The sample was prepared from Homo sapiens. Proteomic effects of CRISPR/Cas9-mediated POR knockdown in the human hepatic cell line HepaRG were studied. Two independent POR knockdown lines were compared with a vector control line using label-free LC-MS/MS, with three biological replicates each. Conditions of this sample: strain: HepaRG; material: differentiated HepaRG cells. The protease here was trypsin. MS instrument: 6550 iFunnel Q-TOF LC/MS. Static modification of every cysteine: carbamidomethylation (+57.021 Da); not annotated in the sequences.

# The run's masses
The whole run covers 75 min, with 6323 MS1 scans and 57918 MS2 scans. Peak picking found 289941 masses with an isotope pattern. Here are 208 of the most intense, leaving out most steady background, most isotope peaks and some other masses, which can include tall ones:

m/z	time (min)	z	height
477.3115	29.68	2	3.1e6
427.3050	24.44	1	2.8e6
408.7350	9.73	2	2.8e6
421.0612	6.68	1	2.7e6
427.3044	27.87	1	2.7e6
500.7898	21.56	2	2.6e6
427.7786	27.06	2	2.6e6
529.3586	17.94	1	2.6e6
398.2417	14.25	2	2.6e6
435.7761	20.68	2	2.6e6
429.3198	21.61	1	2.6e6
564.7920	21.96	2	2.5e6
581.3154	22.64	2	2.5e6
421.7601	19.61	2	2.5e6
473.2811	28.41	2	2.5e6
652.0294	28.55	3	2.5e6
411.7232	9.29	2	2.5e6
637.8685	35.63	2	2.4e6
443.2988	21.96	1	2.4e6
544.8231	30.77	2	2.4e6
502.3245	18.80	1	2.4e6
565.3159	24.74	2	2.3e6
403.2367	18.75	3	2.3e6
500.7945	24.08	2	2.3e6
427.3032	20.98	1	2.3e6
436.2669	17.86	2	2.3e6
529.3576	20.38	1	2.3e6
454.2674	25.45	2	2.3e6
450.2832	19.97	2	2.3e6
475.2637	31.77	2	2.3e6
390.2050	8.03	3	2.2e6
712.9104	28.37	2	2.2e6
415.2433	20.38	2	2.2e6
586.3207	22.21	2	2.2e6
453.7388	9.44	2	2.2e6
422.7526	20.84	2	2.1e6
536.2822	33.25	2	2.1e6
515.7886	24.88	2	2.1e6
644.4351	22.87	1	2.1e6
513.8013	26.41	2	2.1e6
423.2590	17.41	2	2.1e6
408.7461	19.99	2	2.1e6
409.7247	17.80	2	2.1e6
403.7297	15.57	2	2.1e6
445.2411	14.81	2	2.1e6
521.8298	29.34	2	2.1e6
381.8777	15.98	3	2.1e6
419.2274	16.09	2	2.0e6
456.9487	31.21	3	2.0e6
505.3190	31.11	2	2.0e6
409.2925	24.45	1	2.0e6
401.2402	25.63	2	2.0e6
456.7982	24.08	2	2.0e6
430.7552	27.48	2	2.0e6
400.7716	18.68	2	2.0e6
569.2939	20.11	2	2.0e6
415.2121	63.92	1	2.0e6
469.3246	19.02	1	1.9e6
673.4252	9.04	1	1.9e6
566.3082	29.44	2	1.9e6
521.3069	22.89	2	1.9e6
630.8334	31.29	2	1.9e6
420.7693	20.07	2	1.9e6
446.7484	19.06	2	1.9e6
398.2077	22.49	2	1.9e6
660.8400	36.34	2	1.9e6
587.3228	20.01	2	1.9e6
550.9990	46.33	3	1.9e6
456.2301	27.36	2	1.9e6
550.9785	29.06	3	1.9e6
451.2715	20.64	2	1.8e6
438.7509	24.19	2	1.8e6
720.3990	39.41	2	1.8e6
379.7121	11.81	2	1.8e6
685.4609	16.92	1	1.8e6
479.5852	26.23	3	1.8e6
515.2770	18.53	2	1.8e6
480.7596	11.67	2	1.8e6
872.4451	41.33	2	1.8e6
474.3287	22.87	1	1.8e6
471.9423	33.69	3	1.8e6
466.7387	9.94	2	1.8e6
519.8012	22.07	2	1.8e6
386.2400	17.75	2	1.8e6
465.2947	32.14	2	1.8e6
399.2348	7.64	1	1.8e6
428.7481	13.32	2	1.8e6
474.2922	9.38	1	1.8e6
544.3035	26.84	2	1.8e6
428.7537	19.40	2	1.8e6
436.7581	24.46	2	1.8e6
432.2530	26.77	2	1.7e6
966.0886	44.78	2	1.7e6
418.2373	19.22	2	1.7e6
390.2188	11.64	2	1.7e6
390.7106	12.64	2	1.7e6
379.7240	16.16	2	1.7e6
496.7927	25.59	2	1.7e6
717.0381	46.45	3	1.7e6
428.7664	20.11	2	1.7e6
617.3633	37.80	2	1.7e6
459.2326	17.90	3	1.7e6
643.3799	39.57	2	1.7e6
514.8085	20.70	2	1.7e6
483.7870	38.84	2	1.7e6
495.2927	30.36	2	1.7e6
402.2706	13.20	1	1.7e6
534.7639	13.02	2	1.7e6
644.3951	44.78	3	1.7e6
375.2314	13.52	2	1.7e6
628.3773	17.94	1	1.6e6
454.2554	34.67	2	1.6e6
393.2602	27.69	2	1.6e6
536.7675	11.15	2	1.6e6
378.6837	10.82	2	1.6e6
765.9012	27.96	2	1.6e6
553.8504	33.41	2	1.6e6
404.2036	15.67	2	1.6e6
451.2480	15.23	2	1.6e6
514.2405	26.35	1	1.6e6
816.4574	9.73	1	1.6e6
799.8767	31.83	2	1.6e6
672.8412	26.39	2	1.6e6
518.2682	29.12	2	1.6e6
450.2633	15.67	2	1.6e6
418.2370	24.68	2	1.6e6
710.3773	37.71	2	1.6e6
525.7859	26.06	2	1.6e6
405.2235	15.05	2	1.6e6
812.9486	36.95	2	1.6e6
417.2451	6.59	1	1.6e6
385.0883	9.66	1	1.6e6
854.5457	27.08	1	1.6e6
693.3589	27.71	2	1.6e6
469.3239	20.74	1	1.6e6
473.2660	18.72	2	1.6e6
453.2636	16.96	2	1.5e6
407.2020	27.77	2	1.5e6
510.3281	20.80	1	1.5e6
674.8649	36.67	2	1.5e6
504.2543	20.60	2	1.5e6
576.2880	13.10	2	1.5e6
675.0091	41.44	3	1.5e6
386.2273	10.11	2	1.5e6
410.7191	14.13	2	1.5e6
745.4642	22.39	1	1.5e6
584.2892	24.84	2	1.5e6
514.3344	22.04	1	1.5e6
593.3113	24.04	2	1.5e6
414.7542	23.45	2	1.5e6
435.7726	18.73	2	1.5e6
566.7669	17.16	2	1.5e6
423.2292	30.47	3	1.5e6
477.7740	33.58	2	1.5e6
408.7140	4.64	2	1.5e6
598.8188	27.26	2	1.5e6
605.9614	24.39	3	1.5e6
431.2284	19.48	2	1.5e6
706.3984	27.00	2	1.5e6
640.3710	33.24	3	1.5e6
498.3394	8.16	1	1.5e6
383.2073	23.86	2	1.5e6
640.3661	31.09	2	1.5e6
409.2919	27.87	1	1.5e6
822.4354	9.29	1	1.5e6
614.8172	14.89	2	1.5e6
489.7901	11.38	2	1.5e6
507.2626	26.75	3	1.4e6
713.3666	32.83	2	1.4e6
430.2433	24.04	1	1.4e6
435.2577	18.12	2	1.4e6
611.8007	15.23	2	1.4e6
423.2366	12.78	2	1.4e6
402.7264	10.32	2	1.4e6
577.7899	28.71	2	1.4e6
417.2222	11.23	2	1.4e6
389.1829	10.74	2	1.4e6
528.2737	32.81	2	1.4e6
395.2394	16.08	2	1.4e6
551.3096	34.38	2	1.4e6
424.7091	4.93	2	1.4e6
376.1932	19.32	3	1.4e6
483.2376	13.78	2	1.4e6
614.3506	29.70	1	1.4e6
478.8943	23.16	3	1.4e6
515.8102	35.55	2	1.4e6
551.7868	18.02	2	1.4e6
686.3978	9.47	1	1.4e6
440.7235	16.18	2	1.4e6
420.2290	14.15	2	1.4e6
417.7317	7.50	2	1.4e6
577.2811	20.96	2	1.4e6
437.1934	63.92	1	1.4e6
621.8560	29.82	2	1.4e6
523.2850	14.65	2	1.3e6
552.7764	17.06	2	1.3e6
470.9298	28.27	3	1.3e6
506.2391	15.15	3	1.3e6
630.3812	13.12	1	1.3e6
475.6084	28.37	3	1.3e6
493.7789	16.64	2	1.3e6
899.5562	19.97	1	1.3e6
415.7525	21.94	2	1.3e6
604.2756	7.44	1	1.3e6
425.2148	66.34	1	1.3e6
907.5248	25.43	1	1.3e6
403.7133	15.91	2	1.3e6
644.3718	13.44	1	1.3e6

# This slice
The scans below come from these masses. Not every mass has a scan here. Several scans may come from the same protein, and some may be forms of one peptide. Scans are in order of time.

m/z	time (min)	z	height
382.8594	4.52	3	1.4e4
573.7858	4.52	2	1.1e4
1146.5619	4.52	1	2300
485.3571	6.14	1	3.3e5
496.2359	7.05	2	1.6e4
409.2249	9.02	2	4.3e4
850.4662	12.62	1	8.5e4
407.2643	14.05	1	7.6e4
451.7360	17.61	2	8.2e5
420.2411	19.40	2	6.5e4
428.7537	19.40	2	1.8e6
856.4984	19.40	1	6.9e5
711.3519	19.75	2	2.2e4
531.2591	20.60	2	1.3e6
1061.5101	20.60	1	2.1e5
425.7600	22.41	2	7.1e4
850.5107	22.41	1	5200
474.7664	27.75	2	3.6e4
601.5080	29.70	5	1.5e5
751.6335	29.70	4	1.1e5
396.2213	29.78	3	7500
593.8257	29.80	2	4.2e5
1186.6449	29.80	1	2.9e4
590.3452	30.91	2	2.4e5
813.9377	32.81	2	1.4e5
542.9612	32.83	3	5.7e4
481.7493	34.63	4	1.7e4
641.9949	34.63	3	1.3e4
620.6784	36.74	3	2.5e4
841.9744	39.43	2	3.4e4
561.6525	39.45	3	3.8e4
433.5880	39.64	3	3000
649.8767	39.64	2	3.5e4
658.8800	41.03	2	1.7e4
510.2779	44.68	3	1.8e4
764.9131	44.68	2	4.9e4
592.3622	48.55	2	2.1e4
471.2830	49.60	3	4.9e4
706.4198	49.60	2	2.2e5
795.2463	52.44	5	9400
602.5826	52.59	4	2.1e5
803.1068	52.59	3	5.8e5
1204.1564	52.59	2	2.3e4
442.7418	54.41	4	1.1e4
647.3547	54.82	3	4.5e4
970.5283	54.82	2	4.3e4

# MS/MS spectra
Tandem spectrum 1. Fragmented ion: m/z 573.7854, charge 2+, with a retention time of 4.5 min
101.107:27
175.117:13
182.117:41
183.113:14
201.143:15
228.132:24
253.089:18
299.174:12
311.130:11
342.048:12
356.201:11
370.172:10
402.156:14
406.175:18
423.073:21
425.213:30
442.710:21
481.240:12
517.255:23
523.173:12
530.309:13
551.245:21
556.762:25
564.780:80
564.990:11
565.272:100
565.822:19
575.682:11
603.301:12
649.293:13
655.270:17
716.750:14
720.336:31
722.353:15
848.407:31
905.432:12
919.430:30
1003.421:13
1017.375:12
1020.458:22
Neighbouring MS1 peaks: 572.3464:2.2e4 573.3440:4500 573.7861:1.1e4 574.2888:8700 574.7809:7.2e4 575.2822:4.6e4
Putative IDs: {"QVAQASHSYR": "99%"}
Fragment assignments:
101.107:27 [n/a]
175.117:13 [y1]
182.117:41 [n/a]
183.113:14 [n/a]
201.143:15 [n/a]
228.132:24 [b2]
253.089:18 [n/a]
299.174:12 [b3]
311.130:11 [n/a]
342.048:12 [n/a]
356.201:11 [n/a]
370.172:10 [n/a]
402.156:14 [n/a]
406.175:18 [n/a]
423.073:21 [n/a]
425.213:30 [y3]
442.710:21 [n/a]
481.240:12 [b5-NH3]
517.255:23 [n/a]
523.173:12 [n/a]
530.309:13 [n/a]
551.245:21 [n/a]
556.762:25 [n/a]
564.780:80 [prec-H2O^2+]
564.990:11 [n/a]
565.272:100 [prec-NH3^2+]
565.822:19 [n/a]
575.682:11 [n/a]
603.301:12 [n/a]
649.293:13 [y5]
655.270:17 [n/a]
716.750:14 [n/a]
720.336:31 [y6]
722.353:15 [b7]
848.407:31 [y7]
905.432:12 [n/a]
919.430:30 [y8]
1003.421:13 [n/a]
1017.375:12 [n/a]
1020.458:22 [n/a]

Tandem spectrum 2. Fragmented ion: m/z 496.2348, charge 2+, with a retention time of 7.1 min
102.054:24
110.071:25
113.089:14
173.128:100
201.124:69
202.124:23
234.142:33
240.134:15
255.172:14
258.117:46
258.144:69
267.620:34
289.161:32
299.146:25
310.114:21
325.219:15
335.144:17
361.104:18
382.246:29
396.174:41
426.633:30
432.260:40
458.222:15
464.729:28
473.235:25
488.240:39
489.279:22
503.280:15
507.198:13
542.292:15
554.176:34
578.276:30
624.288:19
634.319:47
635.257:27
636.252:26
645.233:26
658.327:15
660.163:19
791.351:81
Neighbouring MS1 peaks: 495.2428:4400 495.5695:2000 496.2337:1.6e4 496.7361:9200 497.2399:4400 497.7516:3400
Putative IDs: {"TVGVQGDCR": "99%"}
Fragment assignments:
102.054:24 [n/a]
110.071:25 [n/a]
113.089:14 [n/a]
173.128:100 [a2]
201.124:69 [b2]
202.124:23 [n/a]
234.142:33 [n/a]
240.134:15 [b3-H2O]
255.172:14 [n/a]
258.117:46 [n/a]
258.144:69 [b3]
267.620:34 [n/a]
289.161:32 [n/a]
299.146:25 [n/a]
310.114:21 [n/a]
325.219:15 [n/a]
335.144:17 [y2]
361.104:18 [n/a]
382.246:29 [n/a]
396.174:41 [y7^2+]
426.633:30 [n/a]
432.260:40 [n/a]
458.222:15 [n/a]
464.729:28 [n/a]
473.235:25 [n/a]
488.240:39 [n/a]
489.279:22 [n/a]
503.280:15 [n/a]
507.198:13 [y4]
542.292:15 [b6]
554.176:34 [n/a]
578.276:30 [n/a]
624.288:19 [n/a]
634.319:47 [n/a]
635.257:27 [y5]
636.252:26 [n/a]
645.233:26 [n/a]
658.327:15 [n/a]
660.163:19 [n/a]
791.351:81 [y7]

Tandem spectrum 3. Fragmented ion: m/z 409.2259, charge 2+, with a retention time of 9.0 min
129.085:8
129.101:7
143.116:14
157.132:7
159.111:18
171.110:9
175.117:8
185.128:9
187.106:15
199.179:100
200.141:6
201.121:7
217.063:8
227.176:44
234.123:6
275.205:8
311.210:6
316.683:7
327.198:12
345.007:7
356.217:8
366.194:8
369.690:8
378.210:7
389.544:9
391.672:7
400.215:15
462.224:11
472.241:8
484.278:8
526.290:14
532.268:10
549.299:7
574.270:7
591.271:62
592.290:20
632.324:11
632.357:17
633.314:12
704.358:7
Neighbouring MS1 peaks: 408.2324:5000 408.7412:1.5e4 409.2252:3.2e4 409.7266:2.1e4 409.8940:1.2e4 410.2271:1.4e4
Putative IDs: {"LIETGER": "90%"}
Fragment assignments:
129.085:8 [n/a]
129.101:7 [n/a]
143.116:14 [n/a]
157.132:7 [n/a]
159.111:18 [n/a]
171.110:9 [n/a]
175.117:8 [y1]
185.128:9 [n/a]
187.106:15 [n/a]
199.179:100 [a2]
200.141:6 [n/a]
201.121:7 [n/a]
217.063:8 [n/a]
227.176:44 [b2]
234.123:6 [n/a]
275.205:8 [n/a]
311.210:6 [n/a]
316.683:7 [n/a]
327.198:12 [n/a]
345.007:7 [n/a]
356.217:8 [b3]
366.194:8 [n/a]
369.690:8 [n/a]
378.210:7 [n/a]
389.544:9 [n/a]
391.672:7 [n/a]
400.215:15 [prec-H2O^2+]
462.224:11 [y4]
472.241:8 [n/a]
484.278:8 [n/a]
526.290:14 [n/a]
532.268:10 [n/a]
549.299:7 [n/a]
574.270:7 [n/a]
591.271:62 [y5]
592.290:20 [n/a]
632.324:11 [n/a]
632.357:17 [n/a]
633.314:12 [n/a]
704.358:7 [y6]

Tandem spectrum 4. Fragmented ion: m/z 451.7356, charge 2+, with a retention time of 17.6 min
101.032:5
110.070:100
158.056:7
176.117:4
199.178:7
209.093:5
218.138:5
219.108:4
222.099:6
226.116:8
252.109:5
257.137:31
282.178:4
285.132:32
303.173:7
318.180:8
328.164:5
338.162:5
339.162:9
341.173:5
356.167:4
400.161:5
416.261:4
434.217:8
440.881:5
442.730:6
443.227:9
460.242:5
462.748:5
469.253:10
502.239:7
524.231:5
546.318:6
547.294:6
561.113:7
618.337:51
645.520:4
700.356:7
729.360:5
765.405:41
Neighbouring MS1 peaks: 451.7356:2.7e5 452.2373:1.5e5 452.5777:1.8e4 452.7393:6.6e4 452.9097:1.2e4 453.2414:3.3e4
Putative IDs: {"HFQPFAR": "65%"}
Fragment assignments:
101.032:5 [n/a]
110.070:100 [immonium H]
158.056:7 [n/a]
176.117:4 [n/a]
199.178:7 [n/a]
209.093:5 [n/a]
218.138:5 [n/a]
219.108:4 [n/a]
222.099:6 [n/a]
226.116:8 [n/a]
252.109:5 [n/a]
257.137:31 [a2]
282.178:4 [n/a]
285.132:32 [b2]
303.173:7 [n/a]
318.180:8 [n/a]
328.164:5 [n/a]
338.162:5 [n/a]
339.162:9 [n/a]
341.173:5 [n/a]
356.167:4 [b6-NH3^2+]
400.161:5 [n/a]
416.261:4 [n/a]
434.217:8 [n/a]
440.881:5 [n/a]
442.730:6 [prec-H2O^2+]
443.227:9 [prec-NH3^2+]
460.242:5 [n/a]
462.748:5 [n/a]
469.253:10 [n/a]
502.239:7 [n/a]
524.231:5 [n/a]
546.318:6 [n/a]
547.294:6 [n/a]
561.113:7 [n/a]
618.337:51 [y5]
645.520:4 [n/a]
700.356:7 [n/a]
729.360:5 [n/a]
765.405:41 [y6]

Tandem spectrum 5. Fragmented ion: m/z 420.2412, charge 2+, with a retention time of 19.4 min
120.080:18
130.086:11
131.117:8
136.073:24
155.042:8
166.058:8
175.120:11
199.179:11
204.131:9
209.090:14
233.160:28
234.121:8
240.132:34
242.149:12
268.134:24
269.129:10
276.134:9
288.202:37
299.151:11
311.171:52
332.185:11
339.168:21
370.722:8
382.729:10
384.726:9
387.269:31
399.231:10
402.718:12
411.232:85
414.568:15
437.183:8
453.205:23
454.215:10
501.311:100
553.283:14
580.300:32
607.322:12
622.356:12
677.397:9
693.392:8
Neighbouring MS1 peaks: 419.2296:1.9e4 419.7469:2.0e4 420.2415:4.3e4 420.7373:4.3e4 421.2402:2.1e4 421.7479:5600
Putative IDs: {"GN[-17.0265]LANVIR": "60%"}
Fragment assignments:
120.080:18 [n/a]
130.086:11 [n/a]
131.117:8 [n/a]
136.073:24 [n/a]
155.042:8 [b2]
166.058:8 [n/a]
175.120:11 [y1]
199.179:11 [n/a]
204.131:9 [n/a]
209.090:14 [n/a]
233.160:28 [n/a]
234.121:8 [n/a]
240.132:34 [a3]
242.149:12 [n/a]
268.134:24 [b3]
269.129:10 [n/a]
276.134:9 [n/a]
288.202:37 [y2]
299.151:11 [n/a]
311.171:52 [a4]
332.185:11 [n/a]
339.168:21 [b4]
370.722:8 [n/a]
382.729:10 [n/a]
384.726:9 [n/a]
387.269:31 [y3]
399.231:10 [n/a]
402.718:12 [n/a]
411.232:85 [prec-H2O^2+]
414.568:15 [n/a]
437.183:8 [n/a]
453.205:23 [b5]
454.215:10 [n/a]
501.311:100 [y4]
553.283:14 [n/a]
580.300:32 [n/a]
607.322:12 [n/a]
622.356:12 [n/a]
677.397:9 [n/a]
693.392:8 [n/a]

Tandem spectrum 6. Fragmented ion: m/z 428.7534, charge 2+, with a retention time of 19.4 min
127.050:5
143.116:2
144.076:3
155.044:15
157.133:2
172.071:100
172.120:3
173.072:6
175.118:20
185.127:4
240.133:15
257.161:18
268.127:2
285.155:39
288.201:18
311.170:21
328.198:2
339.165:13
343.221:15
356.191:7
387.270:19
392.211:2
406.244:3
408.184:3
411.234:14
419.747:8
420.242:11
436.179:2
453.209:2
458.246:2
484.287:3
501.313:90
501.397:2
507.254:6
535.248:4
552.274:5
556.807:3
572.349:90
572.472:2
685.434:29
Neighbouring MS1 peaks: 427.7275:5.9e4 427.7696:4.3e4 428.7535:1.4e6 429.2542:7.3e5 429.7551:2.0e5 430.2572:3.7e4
Putative IDs: {"GNLANVIR": "99%"}
Fragment assignments:
127.050:5 [n/a]
143.116:2 [n/a]
144.076:3 [a2]
155.044:15 [b2-NH3]
157.133:2 [internal LA-CO]
172.071:100 [b2]
172.120:3 [n/a]
173.072:6 [b2 isotope]
175.118:20 [y1]
185.127:4 [internal LA]
240.133:15 [n/a]
257.161:18 [a3]
268.127:2 [b3-NH3]
285.155:39 [b3]
288.201:18 [y2]
311.170:21 [n/a]
328.198:2 [a4]
339.165:13 [b4-NH3]
343.221:15 [y6^2+]
356.191:7 [b4]
387.270:19 [y3]
392.211:2 [n/a]
406.244:3 [n/a]
408.184:3 [n/a]
411.234:14 [n/a]
419.747:8 [prec-H2O^2+]
420.242:11 [prec-NH3^2+]
436.179:2 [n/a]
453.209:2 [b5-NH3]
458.246:2 [n/a]
484.287:3 [y4-NH3]
501.313:90 [y4]
501.397:2 [n/a]
507.254:6 [n/a]
535.248:4 [n/a]
552.274:5 [b6-NH3]
556.807:3 [n/a]
572.349:90 [y5]
572.472:2 [n/a]
685.434:29 [y6]

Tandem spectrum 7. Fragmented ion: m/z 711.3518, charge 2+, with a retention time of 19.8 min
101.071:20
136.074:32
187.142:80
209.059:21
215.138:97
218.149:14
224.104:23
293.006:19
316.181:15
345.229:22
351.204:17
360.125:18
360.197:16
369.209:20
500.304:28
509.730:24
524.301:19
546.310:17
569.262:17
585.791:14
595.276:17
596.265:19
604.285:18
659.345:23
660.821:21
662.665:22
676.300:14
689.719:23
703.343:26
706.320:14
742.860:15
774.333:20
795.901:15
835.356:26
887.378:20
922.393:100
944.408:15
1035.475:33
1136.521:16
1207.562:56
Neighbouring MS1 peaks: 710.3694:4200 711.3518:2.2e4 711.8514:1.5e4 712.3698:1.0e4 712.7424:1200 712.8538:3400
Putative IDs: {"TLATLSENNMEAK": "99%"}
Fragment assignments:
101.071:20 [n/a]
136.074:32 [n/a]
187.142:80 [a2]
209.059:21 [n/a]
215.138:97 [b2]
218.149:14 [y2]
224.104:23 [n/a]
293.006:19 [n/a]
316.181:15 [n/a]
345.229:22 [n/a]
351.204:17 [n/a]
360.125:18 [n/a]
360.197:16 [n/a]
369.209:20 [b4-H2O]
500.304:28 [b5]
509.730:24 [y9-NH3^2+]
524.301:19 [n/a]
546.310:17 [n/a]
569.262:17 [n/a]
585.791:14 [n/a]
595.276:17 [y11-H2O^2+]
596.265:19 [n/a]
604.285:18 [y11^2+]
659.345:23 [n/a]
660.821:21 [y12^2+]
662.665:22 [n/a]
676.300:14 [n/a]
689.719:23 [n/a]
703.343:26 [n/a]
706.320:14 [y6]
742.860:15 [n/a]
774.333:20 [n/a]
795.901:15 [n/a]
835.356:26 [y7]
887.378:20 [n/a]
922.393:100 [y8]
944.408:15 [n/a]
1035.475:33 [y9]
1136.521:16 [y10]
1207.562:56 [y11]

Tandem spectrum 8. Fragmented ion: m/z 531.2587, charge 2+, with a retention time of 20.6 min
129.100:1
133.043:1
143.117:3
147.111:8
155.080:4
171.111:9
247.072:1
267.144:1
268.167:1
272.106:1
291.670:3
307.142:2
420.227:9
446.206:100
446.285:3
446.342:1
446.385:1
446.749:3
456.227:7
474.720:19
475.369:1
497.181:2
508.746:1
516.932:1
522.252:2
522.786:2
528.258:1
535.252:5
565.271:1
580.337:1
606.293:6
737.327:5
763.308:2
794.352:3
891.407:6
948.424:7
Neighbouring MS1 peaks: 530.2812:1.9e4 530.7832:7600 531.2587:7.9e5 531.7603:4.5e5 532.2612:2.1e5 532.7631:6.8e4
Putative IDs: {"LGPGMADICK": "99%"}
Fragment assignments:
129.100:1 [n/a]
133.043:1 [immonium C(cam)]
143.117:3 [a2]
147.111:8 [y1]
155.080:4 [internal GP]
171.111:9 [b2]
247.072:1 [n/a]
267.144:1 [n/a]
268.167:1 [b3]
272.106:1 [n/a]
291.670:3 [n/a]
307.142:2 [y2]
420.227:9 [y3]
446.206:100 [y8^2+]
446.285:3 [n/a]
446.342:1 [n/a]
446.385:1 [n/a]
446.749:3 [n/a]
456.227:7 [b5]
474.720:19 [y9^2+]
475.369:1 [n/a]
497.181:2 [n/a]
508.746:1 [n/a]
516.932:1 [n/a]
522.252:2 [prec-H2O^2+]
522.786:2 [n/a]
528.258:1 [n/a]
535.252:5 [y4]
565.271:1 [n/a]
580.337:1 [n/a]
606.293:6 [y5]
737.327:5 [y6]
763.308:2 [n/a]
794.352:3 [y7]
891.407:6 [y8]
948.424:7 [y9]

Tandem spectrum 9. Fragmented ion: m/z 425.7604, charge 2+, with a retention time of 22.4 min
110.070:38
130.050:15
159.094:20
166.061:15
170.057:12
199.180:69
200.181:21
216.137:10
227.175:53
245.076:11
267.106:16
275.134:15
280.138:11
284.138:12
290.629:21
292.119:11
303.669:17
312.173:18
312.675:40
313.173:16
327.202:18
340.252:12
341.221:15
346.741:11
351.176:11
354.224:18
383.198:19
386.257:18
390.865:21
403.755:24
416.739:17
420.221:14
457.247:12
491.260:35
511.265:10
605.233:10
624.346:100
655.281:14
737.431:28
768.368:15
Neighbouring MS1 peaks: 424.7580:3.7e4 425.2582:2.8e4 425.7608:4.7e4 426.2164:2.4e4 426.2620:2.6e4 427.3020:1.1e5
Putative IDs: {"LLLQVQH": "98%"}
Fragment assignments:
110.070:38 [immonium H]
130.050:15 [n/a]
159.094:20 [n/a]
166.061:15 [n/a]
170.057:12 [n/a]
199.180:69 [a2]
200.181:21 [n/a]
216.137:10 [n/a]
227.175:53 [b2]
245.076:11 [n/a]
267.106:16 [y2-NH3]
275.134:15 [n/a]
280.138:11 [n/a]
284.138:12 [y2]
290.629:21 [n/a]
292.119:11 [n/a]
303.669:17 [n/a]
312.173:18 [n/a]
312.675:40 [y5^2+]
313.173:16 [n/a]
327.202:18 [n/a]
340.252:12 [n/a]
341.221:15 [internal LQV]
346.741:11 [n/a]
351.176:11 [n/a]
354.224:18 [n/a]
383.198:19 [y3]
386.257:18 [n/a]
390.865:21 [n/a]
403.755:24 [n/a]
416.739:17 [n/a]
420.221:14 [n/a]
457.247:12 [n/a]
491.260:35 [n/a]
511.265:10 [y4]
605.233:10 [n/a]
624.346:100 [y5]
655.281:14 [n/a]
737.431:28 [y6]
768.368:15 [n/a]

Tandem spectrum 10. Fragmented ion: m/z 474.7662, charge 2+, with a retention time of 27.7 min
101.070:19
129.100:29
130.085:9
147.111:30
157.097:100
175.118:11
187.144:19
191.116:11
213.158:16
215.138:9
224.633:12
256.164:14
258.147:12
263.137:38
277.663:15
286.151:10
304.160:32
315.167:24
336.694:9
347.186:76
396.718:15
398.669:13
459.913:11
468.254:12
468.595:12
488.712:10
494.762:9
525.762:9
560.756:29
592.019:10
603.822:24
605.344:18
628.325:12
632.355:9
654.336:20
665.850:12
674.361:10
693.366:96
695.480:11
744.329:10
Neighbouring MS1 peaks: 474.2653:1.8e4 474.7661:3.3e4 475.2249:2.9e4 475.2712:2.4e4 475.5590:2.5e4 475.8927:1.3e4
Putative IDs: unknown

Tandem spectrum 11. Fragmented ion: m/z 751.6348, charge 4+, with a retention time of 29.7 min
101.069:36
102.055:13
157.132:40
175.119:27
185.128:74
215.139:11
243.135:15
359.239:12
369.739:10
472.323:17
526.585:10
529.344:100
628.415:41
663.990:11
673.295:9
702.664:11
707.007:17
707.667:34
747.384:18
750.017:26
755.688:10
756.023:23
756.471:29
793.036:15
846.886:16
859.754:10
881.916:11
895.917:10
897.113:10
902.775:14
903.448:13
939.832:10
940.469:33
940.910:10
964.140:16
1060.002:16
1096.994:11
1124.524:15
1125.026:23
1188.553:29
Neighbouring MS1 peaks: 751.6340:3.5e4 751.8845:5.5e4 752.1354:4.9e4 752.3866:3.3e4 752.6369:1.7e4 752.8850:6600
Putative IDs: {"LAIEAGFHHIDSAHVYNNEEQVGLAIR": "90%"}
Fragment assignments:
101.069:36 [immonium Q]
102.055:13 [immonium E]
157.132:40 [a2]
175.119:27 [y1]
185.128:74 [b2]
215.139:11 [internal IE-CO]
243.135:15 [internal IE]
359.239:12 [y3]
369.739:10 [n/a]
472.323:17 [y4]
526.585:10 [n/a]
529.344:100 [y5]
628.415:41 [y6]
663.990:11 [b18^3+]
673.295:9 [n/a]
702.664:11 [n/a]
707.007:17 [b19^3+]
707.667:34 [n/a]
747.384:18 [prec-NH3^4+]
750.017:26 [b20^3+]
755.688:10 [n/a]
756.023:23 [n/a]
756.471:29 [y7]
793.036:15 [n/a]
846.886:16 [n/a]
859.754:10 [y23^3+]
881.916:11 [n/a]
895.917:10 [n/a]
897.113:10 [n/a]
902.775:14 [y24^3+]
903.448:13 [n/a]
939.832:10 [n/a]
940.469:33 [y25^3+]
940.910:10 [n/a]
964.140:16 [y26^3+]
1060.002:16 [b19^2+]
1096.994:11 [n/a]
1124.524:15 [b20^2+]
1125.026:23 [b20^2+ isotope]
1188.553:29 [b21^2+]

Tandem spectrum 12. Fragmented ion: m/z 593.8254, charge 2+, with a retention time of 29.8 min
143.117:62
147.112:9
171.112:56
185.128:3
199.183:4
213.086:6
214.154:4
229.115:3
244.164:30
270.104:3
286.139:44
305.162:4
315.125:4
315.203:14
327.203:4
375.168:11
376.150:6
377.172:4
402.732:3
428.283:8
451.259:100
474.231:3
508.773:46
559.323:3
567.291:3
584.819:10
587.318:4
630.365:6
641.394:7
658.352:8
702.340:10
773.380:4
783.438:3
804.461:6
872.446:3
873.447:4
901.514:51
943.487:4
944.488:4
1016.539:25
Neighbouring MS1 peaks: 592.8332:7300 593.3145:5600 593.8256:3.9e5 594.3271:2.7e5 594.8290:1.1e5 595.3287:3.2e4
Putative IDs: {"GLDPYNVLAPK": "99%"}
Fragment assignments:
143.117:62 [a2]
147.112:9 [y1]
171.112:56 [b2]
185.128:3 [internal LA]
199.183:4 [n/a]
213.086:6 [internal DP]
214.154:4 [n/a]
229.115:3 [n/a]
244.164:30 [y2]
270.104:3 [n/a]
286.139:44 [b3]
305.162:4 [n/a]
315.125:4 [n/a]
315.203:14 [y3]
327.203:4 [internal NVL]
375.168:11 [internal PYN]
376.150:6 [internal DPY]
377.172:4 [n/a]
402.732:3 [y7^2+]
428.283:8 [y4]
451.259:100 [y8^2+]
474.231:3 [internal PYNV]
508.773:46 [y9^2+]
559.323:3 [n/a]
567.291:3 [n/a]
584.819:10 [prec-H2O^2+]
587.318:4 [internal PYNVL]
630.365:6 [n/a]
641.394:7 [y6]
658.352:8 [internal PYNVLA]
702.340:10 [n/a]
773.380:4 [n/a]
783.438:3 [n/a]
804.461:6 [y7]
872.446:3 [b8]
873.447:4 [b8 isotope]
901.514:51 [y8]
943.487:4 [b9]
944.488:4 [b9 isotope]
1016.539:25 [y9]

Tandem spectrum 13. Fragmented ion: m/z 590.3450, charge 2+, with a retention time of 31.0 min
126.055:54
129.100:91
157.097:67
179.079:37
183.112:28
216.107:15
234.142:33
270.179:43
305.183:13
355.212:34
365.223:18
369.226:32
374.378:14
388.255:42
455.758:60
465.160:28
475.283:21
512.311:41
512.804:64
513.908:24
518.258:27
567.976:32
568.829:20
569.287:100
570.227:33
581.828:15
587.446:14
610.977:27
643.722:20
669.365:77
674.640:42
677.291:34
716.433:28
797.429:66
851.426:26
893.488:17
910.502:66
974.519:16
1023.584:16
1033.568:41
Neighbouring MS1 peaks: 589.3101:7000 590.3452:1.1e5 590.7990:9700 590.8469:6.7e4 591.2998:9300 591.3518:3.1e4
Putative IDs: no confident match

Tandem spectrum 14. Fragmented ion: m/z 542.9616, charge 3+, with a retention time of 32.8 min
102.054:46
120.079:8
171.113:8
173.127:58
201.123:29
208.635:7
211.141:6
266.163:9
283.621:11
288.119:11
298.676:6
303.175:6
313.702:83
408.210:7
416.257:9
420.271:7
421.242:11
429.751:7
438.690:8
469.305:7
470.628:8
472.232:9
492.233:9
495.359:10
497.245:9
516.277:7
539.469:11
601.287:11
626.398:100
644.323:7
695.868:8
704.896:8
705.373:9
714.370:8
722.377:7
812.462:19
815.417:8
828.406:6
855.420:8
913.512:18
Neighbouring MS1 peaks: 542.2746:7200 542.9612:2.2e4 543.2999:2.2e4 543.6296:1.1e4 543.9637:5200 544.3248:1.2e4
Putative IDs: {"TVGIDDLTGEPLIQR": "99%"}
Fragment assignments:
102.054:46 [immonium E]
120.079:8 [n/a]
171.113:8 [internal GI]
173.127:58 [a2]
201.123:29 [b2]
208.635:7 [y3^2+]
211.141:6 [n/a]
266.163:9 [n/a]
283.621:11 [n/a]
288.119:11 [internal TGE]
298.676:6 [n/a]
303.175:6 [y2]
313.702:83 [y5^2+]
408.210:7 [n/a]
416.257:9 [y3]
420.271:7 [n/a]
421.242:11 [n/a]
429.751:7 [n/a]
438.690:8 [n/a]
469.305:7 [n/a]
470.628:8 [n/a]
472.232:9 [n/a]
492.233:9 [n/a]
495.359:10 [n/a]
497.245:9 [n/a]
516.277:7 [n/a]
539.469:11 [n/a]
601.287:11 [b6]
626.398:100 [y5]
644.323:7 [n/a]
695.868:8 [n/a]
704.896:8 [n/a]
705.373:9 [y13-NH3^2+]
714.370:8 [b7]
722.377:7 [n/a]
812.462:19 [y7]
815.417:8 [b8]
828.406:6 [n/a]
855.420:8 [n/a]
913.512:18 [y8]

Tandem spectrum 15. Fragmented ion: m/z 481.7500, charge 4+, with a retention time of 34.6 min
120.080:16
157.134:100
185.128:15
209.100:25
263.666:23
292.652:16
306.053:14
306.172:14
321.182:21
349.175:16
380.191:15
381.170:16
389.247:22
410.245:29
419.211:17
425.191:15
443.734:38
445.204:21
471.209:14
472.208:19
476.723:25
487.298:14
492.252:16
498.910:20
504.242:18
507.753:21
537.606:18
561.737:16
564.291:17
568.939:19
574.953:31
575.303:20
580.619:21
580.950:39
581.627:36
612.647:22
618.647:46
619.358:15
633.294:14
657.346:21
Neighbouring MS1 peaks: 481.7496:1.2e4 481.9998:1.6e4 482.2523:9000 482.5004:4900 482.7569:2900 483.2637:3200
Putative IDs: {"ALEHAFQLEHIMDLTR": "90%"}
Fragment assignments:
120.080:16 [immonium F]
157.134:100 [a2]
185.128:15 [b2]
209.100:25 [n/a]
263.666:23 [n/a]
292.652:16 [n/a]
306.053:14 [n/a]
306.172:14 [n/a]
321.182:21 [n/a]
349.175:16 [n/a]
380.191:15 [internal LEH]
381.170:16 [n/a]
389.247:22 [y3]
410.245:29 [n/a]
419.211:17 [y10^3+]
425.191:15 [n/a]
443.734:38 [n/a]
445.204:21 [n/a]
471.209:14 [n/a]
472.208:19 [n/a]
476.723:25 [n/a]
487.298:14 [n/a]
492.252:16 [n/a]
498.910:20 [n/a]
504.242:18 [n/a]
507.753:21 [y8^2+]
537.606:18 [y13^3+]
561.737:16 [n/a]
564.291:17 [y9^2+]
568.939:19 [n/a]
574.953:31 [n/a]
575.303:20 [n/a]
580.619:21 [y14^3+]
580.950:39 [y14^3+ isotope]
581.627:36 [n/a]
612.647:22 [n/a]
618.647:46 [n/a]
619.358:15 [n/a]
633.294:14 [n/a]
657.346:21 [n/a]

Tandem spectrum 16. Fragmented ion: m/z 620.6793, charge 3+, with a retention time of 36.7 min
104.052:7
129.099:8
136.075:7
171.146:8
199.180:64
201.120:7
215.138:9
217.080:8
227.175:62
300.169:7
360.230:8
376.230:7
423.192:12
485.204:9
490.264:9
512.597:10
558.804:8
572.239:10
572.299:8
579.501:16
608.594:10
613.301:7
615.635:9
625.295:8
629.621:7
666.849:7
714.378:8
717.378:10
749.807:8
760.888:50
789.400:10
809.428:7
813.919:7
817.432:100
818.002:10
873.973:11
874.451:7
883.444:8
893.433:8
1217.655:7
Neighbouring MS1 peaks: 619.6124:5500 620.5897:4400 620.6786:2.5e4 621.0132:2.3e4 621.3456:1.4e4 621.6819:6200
Putative IDs: {"LILSTDTLEELKEIDK": "90%"}
Fragment assignments:
104.052:7 [n/a]
129.099:8 [n/a]
136.075:7 [n/a]
171.146:8 [n/a]
199.180:64 [a2]
201.120:7 [n/a]
215.138:9 [internal TL]
217.080:8 [internal TD]
227.175:62 [b2]
300.169:7 [n/a]
360.230:8 [n/a]
376.230:7 [n/a]
423.192:12 [n/a]
485.204:9 [n/a]
490.264:9 [n/a]
512.597:10 [n/a]
558.804:8 [y9^2+]
572.239:10 [n/a]
572.299:8 [n/a]
579.501:16 [n/a]
608.594:10 [n/a]
613.301:7 [n/a]
615.635:9 [n/a]
625.295:8 [n/a]
629.621:7 [n/a]
666.849:7 [y11^2+]
714.378:8 [n/a]
717.378:10 [y12^2+]
749.807:8 [n/a]
760.888:50 [y13^2+]
789.400:10 [n/a]
809.428:7 [n/a]
813.919:7 [n/a]
817.432:100 [y14^2+]
818.002:10 [n/a]
873.973:11 [y15^2+]
874.451:7 [n/a]
883.444:8 [n/a]
893.433:8 [n/a]
1217.655:7 [y10]

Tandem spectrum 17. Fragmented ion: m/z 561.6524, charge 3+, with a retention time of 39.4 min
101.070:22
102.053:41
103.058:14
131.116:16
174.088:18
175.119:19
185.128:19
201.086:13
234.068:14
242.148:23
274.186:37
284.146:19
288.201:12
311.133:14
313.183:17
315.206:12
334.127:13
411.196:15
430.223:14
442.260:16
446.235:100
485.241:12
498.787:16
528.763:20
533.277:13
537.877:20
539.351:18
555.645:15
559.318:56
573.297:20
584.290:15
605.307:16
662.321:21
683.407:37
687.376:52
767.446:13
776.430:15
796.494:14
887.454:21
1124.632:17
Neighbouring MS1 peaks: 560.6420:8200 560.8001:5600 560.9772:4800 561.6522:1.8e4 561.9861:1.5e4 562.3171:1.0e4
Putative IDs: {"IQALISGIEAQLGDVR": "99%"}
Fragment assignments:
101.070:22 [immonium Q]
102.053:41 [n/a]
103.058:14 [n/a]
131.116:16 [n/a]
174.088:18 [n/a]
175.119:19 [y1]
185.128:19 [internal AL]
201.086:13 [internal EA]
234.068:14 [n/a]
242.148:23 [b2]
274.186:37 [y2]
284.146:19 [n/a]
288.201:12 [n/a]
311.133:14 [n/a]
313.183:17 [b3]
315.206:12 [n/a]
334.127:13 [n/a]
411.196:15 [n/a]
430.223:14 [n/a]
442.260:16 [n/a]
446.235:100 [y4]
485.241:12 [n/a]
498.787:16 [n/a]
528.763:20 [n/a]
533.277:13 [n/a]
537.877:20 [n/a]
539.351:18 [b5]
555.645:15 [prec-H2O^3+]
559.318:56 [y5]
573.297:20 [n/a]
584.290:15 [n/a]
605.307:16 [n/a]
662.321:21 [n/a]
683.407:37 [b7]
687.376:52 [y6]
767.446:13 [n/a]
776.430:15 [y15-H2O^2+]
796.494:14 [b8]
887.454:21 [y8]
1124.632:17 [b11]

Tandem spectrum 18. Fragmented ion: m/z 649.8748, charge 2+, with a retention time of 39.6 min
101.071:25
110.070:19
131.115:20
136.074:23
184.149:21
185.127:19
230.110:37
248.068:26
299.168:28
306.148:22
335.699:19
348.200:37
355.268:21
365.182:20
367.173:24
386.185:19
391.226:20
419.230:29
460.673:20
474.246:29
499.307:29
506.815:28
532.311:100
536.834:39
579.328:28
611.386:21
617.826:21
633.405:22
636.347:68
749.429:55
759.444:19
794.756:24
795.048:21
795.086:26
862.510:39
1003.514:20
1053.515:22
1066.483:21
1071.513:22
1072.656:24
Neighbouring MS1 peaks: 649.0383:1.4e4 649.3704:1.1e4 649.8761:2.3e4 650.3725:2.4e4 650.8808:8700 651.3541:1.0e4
Putative IDs: {"EPPLLLGVLHPN": "99%"}
Fragment assignments:
101.071:25 [n/a]
110.070:19 [immonium H]
131.115:20 [n/a]
136.074:23 [n/a]
184.149:21 [n/a]
185.127:19 [n/a]
230.110:37 [y2]
248.068:26 [n/a]
299.168:28 [n/a]
306.148:22 [b3-H2O]
335.699:19 [n/a]
348.200:37 [n/a]
355.268:21 [n/a]
365.182:20 [n/a]
367.173:24 [y3]
386.185:19 [n/a]
391.226:20 [n/a]
419.230:29 [b4-H2O]
460.673:20 [n/a]
474.246:29 [n/a]
499.307:29 [n/a]
506.815:28 [n/a]
532.311:100 [b5-H2O]
536.834:39 [y10^2+]
579.328:28 [y5]
611.386:21 [n/a]
617.826:21 [n/a]
633.405:22 [n/a]
636.347:68 [y6]
749.429:55 [y7]
759.444:19 [n/a]
794.756:24 [n/a]
795.048:21 [n/a]
795.086:26 [n/a]
862.510:39 [y8]
1003.514:20 [n/a]
1053.515:22 [n/a]
1066.483:21 [n/a]
1071.513:22 [n/a]
1072.656:24 [y10]

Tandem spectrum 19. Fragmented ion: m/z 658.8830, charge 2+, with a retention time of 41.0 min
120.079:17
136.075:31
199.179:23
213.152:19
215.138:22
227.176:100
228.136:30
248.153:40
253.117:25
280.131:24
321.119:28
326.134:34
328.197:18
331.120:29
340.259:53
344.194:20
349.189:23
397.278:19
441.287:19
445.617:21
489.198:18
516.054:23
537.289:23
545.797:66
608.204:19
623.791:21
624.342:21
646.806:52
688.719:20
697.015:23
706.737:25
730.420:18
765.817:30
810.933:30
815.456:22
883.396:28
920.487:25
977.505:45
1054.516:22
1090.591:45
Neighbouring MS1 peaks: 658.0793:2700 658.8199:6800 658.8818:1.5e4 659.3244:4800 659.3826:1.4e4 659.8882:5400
Putative IDs: not identified

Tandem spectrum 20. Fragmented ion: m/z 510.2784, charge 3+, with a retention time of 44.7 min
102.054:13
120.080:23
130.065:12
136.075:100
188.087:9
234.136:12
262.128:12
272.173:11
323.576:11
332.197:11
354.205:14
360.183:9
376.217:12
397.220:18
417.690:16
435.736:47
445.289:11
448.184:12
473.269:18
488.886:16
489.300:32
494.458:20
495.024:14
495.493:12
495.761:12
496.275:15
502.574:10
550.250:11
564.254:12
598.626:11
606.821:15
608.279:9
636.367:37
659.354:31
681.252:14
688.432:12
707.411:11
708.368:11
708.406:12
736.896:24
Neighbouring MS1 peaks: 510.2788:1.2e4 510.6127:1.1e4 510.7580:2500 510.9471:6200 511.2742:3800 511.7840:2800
Putative IDs: {"IWPYVYAFLQTK": "99%"}
Fragment assignments:
102.054:13 [n/a]
120.080:23 [immonium F]
130.065:12 [n/a]
136.075:100 [immonium Y]
188.087:9 [n/a]
234.136:12 [n/a]
262.128:12 [n/a]
272.173:11 [a2]
323.576:11 [n/a]
332.197:11 [internal AFL]
354.205:14 [y6^2+]
360.183:9 [n/a]
376.217:12 [y3]
397.220:18 [b3]
417.690:16 [n/a]
435.736:47 [y7^2+]
445.289:11 [n/a]
448.184:12 [n/a]
473.269:18 [n/a]
488.886:16 [n/a]
489.300:32 [y4]
494.458:20 [n/a]
495.024:14 [n/a]
495.493:12 [n/a]
495.761:12 [n/a]
496.275:15 [n/a]
502.574:10 [n/a]
550.250:11 [n/a]
564.254:12 [n/a]
598.626:11 [n/a]
606.821:15 [y10-NH3^2+]
608.279:9 [n/a]
636.367:37 [y5]
659.354:31 [b5]
681.252:14 [n/a]
688.432:12 [n/a]
707.411:11 [y6]
708.368:11 [y11^2+]
708.406:12 [n/a]
736.896:24 [n/a]

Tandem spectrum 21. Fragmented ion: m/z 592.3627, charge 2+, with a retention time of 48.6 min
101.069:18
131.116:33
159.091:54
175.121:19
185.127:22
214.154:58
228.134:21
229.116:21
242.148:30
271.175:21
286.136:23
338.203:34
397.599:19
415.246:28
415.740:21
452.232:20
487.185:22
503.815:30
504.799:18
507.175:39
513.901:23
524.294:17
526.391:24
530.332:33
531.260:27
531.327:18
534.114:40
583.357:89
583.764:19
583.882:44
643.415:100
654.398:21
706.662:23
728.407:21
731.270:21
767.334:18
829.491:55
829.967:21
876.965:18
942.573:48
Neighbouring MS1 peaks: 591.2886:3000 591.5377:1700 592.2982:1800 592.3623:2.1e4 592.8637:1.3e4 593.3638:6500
Putative IDs: {"QLLWLELLR": "99%"}
Fragment assignments:
101.069:18 [a1]
131.116:33 [n/a]
159.091:54 [immonium W]
175.121:19 [y1]
185.127:22 [n/a]
214.154:58 [a2]
228.134:21 [n/a]
229.116:21 [n/a]
242.148:30 [b2]
271.175:21 [y2-NH3]
286.136:23 [n/a]
338.203:34 [b3-NH3]
397.599:19 [n/a]
415.246:28 [y6^2+]
415.740:21 [n/a]
452.232:20 [n/a]
487.185:22 [n/a]
503.815:30 [n/a]
504.799:18 [n/a]
507.175:39 [n/a]
513.901:23 [n/a]
524.294:17 [b4-NH3]
526.391:24 [n/a]
530.332:33 [y4]
531.260:27 [n/a]
531.327:18 [n/a]
534.114:40 [n/a]
583.357:89 [prec-H2O^2+]
583.764:19 [n/a]
583.882:44 [n/a]
643.415:100 [y5]
654.398:21 [b5]
706.662:23 [n/a]
728.407:21 [n/a]
731.270:21 [n/a]
767.334:18 [n/a]
829.491:55 [y6]
829.967:21 [n/a]
876.965:18 [n/a]
942.573:48 [y7]

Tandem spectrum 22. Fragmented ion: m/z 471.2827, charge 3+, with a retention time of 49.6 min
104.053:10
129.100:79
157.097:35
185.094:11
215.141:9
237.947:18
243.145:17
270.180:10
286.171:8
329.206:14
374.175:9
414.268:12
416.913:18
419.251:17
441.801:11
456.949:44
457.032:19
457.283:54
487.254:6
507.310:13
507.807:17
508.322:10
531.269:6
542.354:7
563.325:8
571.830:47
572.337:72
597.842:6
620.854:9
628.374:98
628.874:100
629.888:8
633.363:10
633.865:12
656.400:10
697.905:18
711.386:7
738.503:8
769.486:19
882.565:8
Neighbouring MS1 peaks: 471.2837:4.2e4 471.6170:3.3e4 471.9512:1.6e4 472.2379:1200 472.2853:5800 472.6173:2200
Putative IDs: {"[+43.0058]-LLEMILNKPGLK": "85%"}
Fragment assignments:
104.053:10 [immonium M]
129.100:79 [a1]
157.097:35 [b1]
185.094:11 [n/a]
215.141:9 [n/a]
237.947:18 [n/a]
243.145:17 [internal NK]
270.180:10 [b2]
286.171:8 [n/a]
329.206:14 [n/a]
374.175:9 [internal LEM]
414.268:12 [y4]
416.913:18 [n/a]
419.251:17 [y11^3+]
441.801:11 [n/a]
456.949:44 [n/a]
457.032:19 [n/a]
457.283:54 [n/a]
487.254:6 [internal LEMI]
507.310:13 [y9^2+]
507.807:17 [n/a]
508.322:10 [n/a]
531.269:6 [n/a]
542.354:7 [y5]
563.325:8 [y10-NH3^2+]
571.830:47 [y10^2+]
572.337:72 [n/a]
597.842:6 [n/a]
620.854:9 [n/a]
628.374:98 [y11^2+]
628.874:100 [y11^2+ isotope]
629.888:8 [n/a]
633.363:10 [b11^2+]
633.865:12 [b11^2+ isotope]
656.400:10 [y6]
697.905:18 [n/a]
711.386:7 [n/a]
738.503:8 [n/a]
769.486:19 [y7]
882.565:8 [y8]

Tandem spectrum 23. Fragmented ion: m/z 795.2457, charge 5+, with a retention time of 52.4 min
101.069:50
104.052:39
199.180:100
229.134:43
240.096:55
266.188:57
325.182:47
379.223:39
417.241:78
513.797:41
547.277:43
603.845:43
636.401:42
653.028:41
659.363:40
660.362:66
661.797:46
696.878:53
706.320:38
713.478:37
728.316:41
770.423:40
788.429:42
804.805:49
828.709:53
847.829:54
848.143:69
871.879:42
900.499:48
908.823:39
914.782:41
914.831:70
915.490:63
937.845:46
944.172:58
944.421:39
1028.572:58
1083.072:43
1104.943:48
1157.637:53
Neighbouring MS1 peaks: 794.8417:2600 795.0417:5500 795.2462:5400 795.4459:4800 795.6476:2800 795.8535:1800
Putative IDs: {"LLGALCLQRPPVVSKPLTPLQEEMASLLQQIEIER via the M+2 peak": "60%"}
Fragment assignments:
101.069:50 [immonium Q]
104.052:39 [immonium M]
199.180:100 [a2]
229.134:43 [n/a]
240.096:55 [n/a]
266.188:57 [b3-H2O]
325.182:47 [n/a]
379.223:39 [n/a]
417.241:78 [y3]
513.797:41 [n/a]
547.277:43 [n/a]
603.845:43 [n/a]
636.401:42 [n/a]
653.028:41 [n/a]
659.363:40 [y5]
660.362:66 [y5 isotope]
661.797:46 [n/a]
696.878:53 [n/a]
706.320:38 [n/a]
713.478:37 [n/a]
728.316:41 [n/a]
770.423:40 [n/a]
788.429:42 [n/a]
804.805:49 [n/a]
828.709:53 [n/a]
847.829:54 [n/a]
848.143:69 [n/a]
871.879:42 [n/a]
900.499:48 [n/a]
908.823:39 [n/a]
914.782:41 [n/a]
914.831:70 [b25^3+]
915.490:63 [y7]
937.845:46 [n/a]
944.172:58 [n/a]
944.421:39 [n/a]
1028.572:58 [y8]
1083.072:43 [n/a]
1104.943:48 [n/a]
1157.637:53 [n/a]

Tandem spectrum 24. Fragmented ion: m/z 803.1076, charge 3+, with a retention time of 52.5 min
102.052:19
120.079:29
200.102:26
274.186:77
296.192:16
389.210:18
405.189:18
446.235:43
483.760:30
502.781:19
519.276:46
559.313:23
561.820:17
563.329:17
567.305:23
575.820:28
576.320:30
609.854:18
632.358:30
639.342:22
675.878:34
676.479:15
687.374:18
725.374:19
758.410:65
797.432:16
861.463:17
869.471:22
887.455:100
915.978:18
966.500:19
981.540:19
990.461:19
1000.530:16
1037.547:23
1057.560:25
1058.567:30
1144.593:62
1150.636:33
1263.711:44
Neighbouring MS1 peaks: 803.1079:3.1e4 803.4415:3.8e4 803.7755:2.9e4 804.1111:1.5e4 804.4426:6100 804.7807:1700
Compared with scan 17, the neutral mass is about 724.37 Da heavier. The peaks in common include scan 17's y2, y4, y5, y6 and y8. Moved by the same mass: scan 17's b2 to 966.500 (b9 here), b3 to 1037.547 (b10 here), b5 to 1263.711 (b12 here).
Putative IDs: {"FGAQLAHIQALISGIEAQLGDVR": "99%"}
Fragment assignments:
102.052:19 [n/a]
120.079:29 [immonium F]
200.102:26 [internal AQ]
274.186:77 [y2]
296.192:16 [n/a]
389.210:18 [y3]
405.189:18 [n/a]
446.235:43 [y4]
483.760:30 [b9^2+]
502.781:19 [n/a]
519.276:46 [b10^2+]
559.313:23 [y5]
561.820:17 [n/a]
563.329:17 [n/a]
567.305:23 [b11-NH3^2+]
575.820:28 [b11^2+]
576.320:30 [b11^2+ isotope]
609.854:18 [n/a]
632.358:30 [b12^2+]
639.342:22 [n/a]
675.878:34 [b13^2+]
676.479:15 [n/a]
687.374:18 [y6]
725.374:19 [b7]
758.410:65 [y7]
797.432:16 [prec-NH3^3+]
861.463:17 [n/a]
869.471:22 [n/a]
887.455:100 [y8]
915.978:18 [n/a]
966.500:19 [b9]
981.540:19 [b19^2+]
990.461:19 [n/a]
1000.530:16 [y9]
1037.547:23 [b10]
1057.560:25 [y10]
1058.567:30 [b21-H2O^2+]
1144.593:62 [y11]
1150.636:33 [b11]
1263.711:44 [b12]

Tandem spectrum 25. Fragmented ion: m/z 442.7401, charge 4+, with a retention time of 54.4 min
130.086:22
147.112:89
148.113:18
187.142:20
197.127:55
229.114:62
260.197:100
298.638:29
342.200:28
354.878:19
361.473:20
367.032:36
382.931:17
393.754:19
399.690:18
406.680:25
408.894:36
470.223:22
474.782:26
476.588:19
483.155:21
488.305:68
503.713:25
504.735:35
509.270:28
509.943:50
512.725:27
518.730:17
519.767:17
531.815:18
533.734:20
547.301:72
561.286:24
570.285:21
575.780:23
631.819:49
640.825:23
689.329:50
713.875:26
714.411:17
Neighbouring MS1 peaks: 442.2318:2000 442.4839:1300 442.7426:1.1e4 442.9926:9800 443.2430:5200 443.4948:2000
Putative IDs: no peptide assigned

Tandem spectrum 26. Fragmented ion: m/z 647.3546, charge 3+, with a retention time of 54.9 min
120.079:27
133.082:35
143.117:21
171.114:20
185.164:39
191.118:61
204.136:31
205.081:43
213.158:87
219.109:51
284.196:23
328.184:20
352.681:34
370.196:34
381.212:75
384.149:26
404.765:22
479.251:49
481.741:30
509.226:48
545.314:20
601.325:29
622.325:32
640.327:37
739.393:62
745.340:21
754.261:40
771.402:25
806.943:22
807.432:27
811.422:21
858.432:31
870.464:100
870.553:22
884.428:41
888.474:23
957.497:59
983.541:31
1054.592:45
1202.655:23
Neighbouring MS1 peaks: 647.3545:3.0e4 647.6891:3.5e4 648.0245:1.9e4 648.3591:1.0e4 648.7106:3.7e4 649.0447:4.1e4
Putative IDs: {"VLDPNTVFALVNYISFK": "99%"}
Fragment assignments:
120.079:27 [immonium F]
133.082:35 [n/a]
143.117:21 [n/a]
171.114:20 [n/a]
185.164:39 [a2]
191.118:61 [n/a]
204.136:31 [n/a]
205.081:43 [n/a]
213.158:87 [b2]
219.109:51 [n/a]
284.196:23 [internal ALV]
328.184:20 [b3]
352.681:34 [n/a]
370.196:34 [n/a]
381.212:75 [y3]
384.149:26 [n/a]
404.765:22 [n/a]
479.251:49 [n/a]
481.741:30 [n/a]
509.226:48 [n/a]
545.314:20 [n/a]
601.325:29 [y10^2+]
622.325:32 [b6-H2O]
640.327:37 [b6]
739.393:62 [b7]
745.340:21 [n/a]
754.261:40 [n/a]
771.402:25 [y6]
806.943:22 [y14^2+]
807.432:27 [n/a]
811.422:21 [n/a]
858.432:31 [n/a]
870.464:100 [y7]
870.553:22 [n/a]
884.428:41 [n/a]
888.474:23 [n/a]
957.497:59 [b9]
983.541:31 [y8]
1054.592:45 [y9]
1202.655:23 [n/a]

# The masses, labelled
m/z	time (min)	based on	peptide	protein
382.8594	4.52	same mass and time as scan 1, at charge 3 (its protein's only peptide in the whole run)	QVAQASHSYR	SCO2 (rests on one peptide)
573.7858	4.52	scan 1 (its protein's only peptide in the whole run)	QVAQASHSYR	SCO2 (rests on one peptide)
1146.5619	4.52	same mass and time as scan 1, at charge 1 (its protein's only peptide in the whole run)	QVAQASHSYR	SCO2 (rests on one peptide)
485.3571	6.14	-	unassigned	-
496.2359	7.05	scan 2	TVGVQGDCR	GMPS
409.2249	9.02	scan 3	LIETGER	ENY2
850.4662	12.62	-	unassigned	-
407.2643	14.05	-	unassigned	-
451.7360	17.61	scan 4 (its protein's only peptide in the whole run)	HFQPFAR (uncertain)	RMND5B, if the peptide is right (rests on one peptide)
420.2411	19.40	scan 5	GN[-17.0265]LANVIR (uncertain)	SLC25A5 (or a close relative), if the peptide is right
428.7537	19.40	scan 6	GNLANVIR	SLC25A5 (or a close relative)
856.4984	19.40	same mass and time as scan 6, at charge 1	GNLANVIR	SLC25A5 (or a close relative)
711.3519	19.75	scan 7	TLATLSENNMEAK	MRPL46
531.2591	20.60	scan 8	LGPGMADICK	PSAP
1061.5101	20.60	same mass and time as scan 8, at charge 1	LGPGMADICK	PSAP
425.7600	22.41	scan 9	LLLQVQH	SLC25A5 (or a close relative)
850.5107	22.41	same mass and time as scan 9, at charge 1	LLLQVQH	SLC25A5 (or a close relative)
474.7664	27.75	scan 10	unassigned	-
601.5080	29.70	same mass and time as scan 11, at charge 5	LAIEAGFHHIDSAHVYNNEEQVGLAIR	AKR1C2
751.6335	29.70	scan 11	LAIEAGFHHIDSAHVYNNEEQVGLAIR	AKR1C2
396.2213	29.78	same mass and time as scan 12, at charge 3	GLDPYNVLAPK	COX5B
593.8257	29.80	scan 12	GLDPYNVLAPK	COX5B
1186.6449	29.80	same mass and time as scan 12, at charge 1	GLDPYNVLAPK	COX5B
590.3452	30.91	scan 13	unassigned	-
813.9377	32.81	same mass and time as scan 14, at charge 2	TVGIDDLTGEPLIQR	AK3
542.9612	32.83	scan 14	TVGIDDLTGEPLIQR	AK3
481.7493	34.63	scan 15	ALEHAFQLEHIMDLTR	DYNC1H1
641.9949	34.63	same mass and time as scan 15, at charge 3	ALEHAFQLEHIMDLTR	DYNC1H1
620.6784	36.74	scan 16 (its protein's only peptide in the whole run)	LILSTDTLEELKEIDK	UQCC2 (rests on one peptide)
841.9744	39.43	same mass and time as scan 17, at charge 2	IQALISGIEAQLGDVR	KRT19 (or a close relative)
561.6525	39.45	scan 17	IQALISGIEAQLGDVR	KRT19 (or a close relative)
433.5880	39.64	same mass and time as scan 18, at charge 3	EPPLLLGVLHPN	APMAP
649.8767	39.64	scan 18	EPPLLLGVLHPN	APMAP
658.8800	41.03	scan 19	unassigned	-
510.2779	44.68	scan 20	IWPYVYAFLQTK	AK3
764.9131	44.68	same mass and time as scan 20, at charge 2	IWPYVYAFLQTK	AK3
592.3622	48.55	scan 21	QLLWLELLR	PRODH
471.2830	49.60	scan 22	[+43.0058]-LLEMILNKPGLK	AKR1C2
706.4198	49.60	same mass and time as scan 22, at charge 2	[+43.0058]-LLEMILNKPGLK	AKR1C2
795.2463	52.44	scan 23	LLGALCLQRPPVVSKPLTPLQEEMASLLQQIEIER via the M+2 peak (uncertain)	MRPL46, if the peptide is right
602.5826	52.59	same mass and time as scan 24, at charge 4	FGAQLAHIQALISGIEAQLGDVR	KRT19 (or a close relative)
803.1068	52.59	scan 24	FGAQLAHIQALISGIEAQLGDVR	KRT19 (or a close relative)
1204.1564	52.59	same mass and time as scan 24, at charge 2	FGAQLAHIQALISGIEAQLGDVR	KRT19 (or a close relative)
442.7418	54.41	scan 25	unassigned	-
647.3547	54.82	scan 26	VLDPNTVFALVNYISFK	SERPINA1 of Bos taurus, a contaminant
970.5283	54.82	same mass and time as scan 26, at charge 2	VLDPNTVFALVNYISFK	SERPINA1 of Bos taurus, a contaminant

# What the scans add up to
- Scans 6 and 9: 2 peptides of ADP/ATP translocase 2 (SLC25A5, P05141). These scans cover residues 34-40 and 73-80 of its 298 residues. Each could also come from a close relative. Scan 5 may belong here too.
- Scans 11 and 22: 2 peptides of Aldo-keto reductase family 1 member C2 (AKR1C2, P52895). These scans cover residues 40-66 and 172-183 of its 323 residues.
- Scans 14 and 20: 2 peptides of GTP:AMP phosphotransferase AK3, mitochondrial (AK3, Q9UIJ7). These scans cover residues 147-161 and 204-215 of its 227 residues.
- Scans 17 and 24: 2 peptides of Keratin, type I cytoskeletal 19 (KRT19, P08727). These scans cover residues 331-353 of its 400 residues.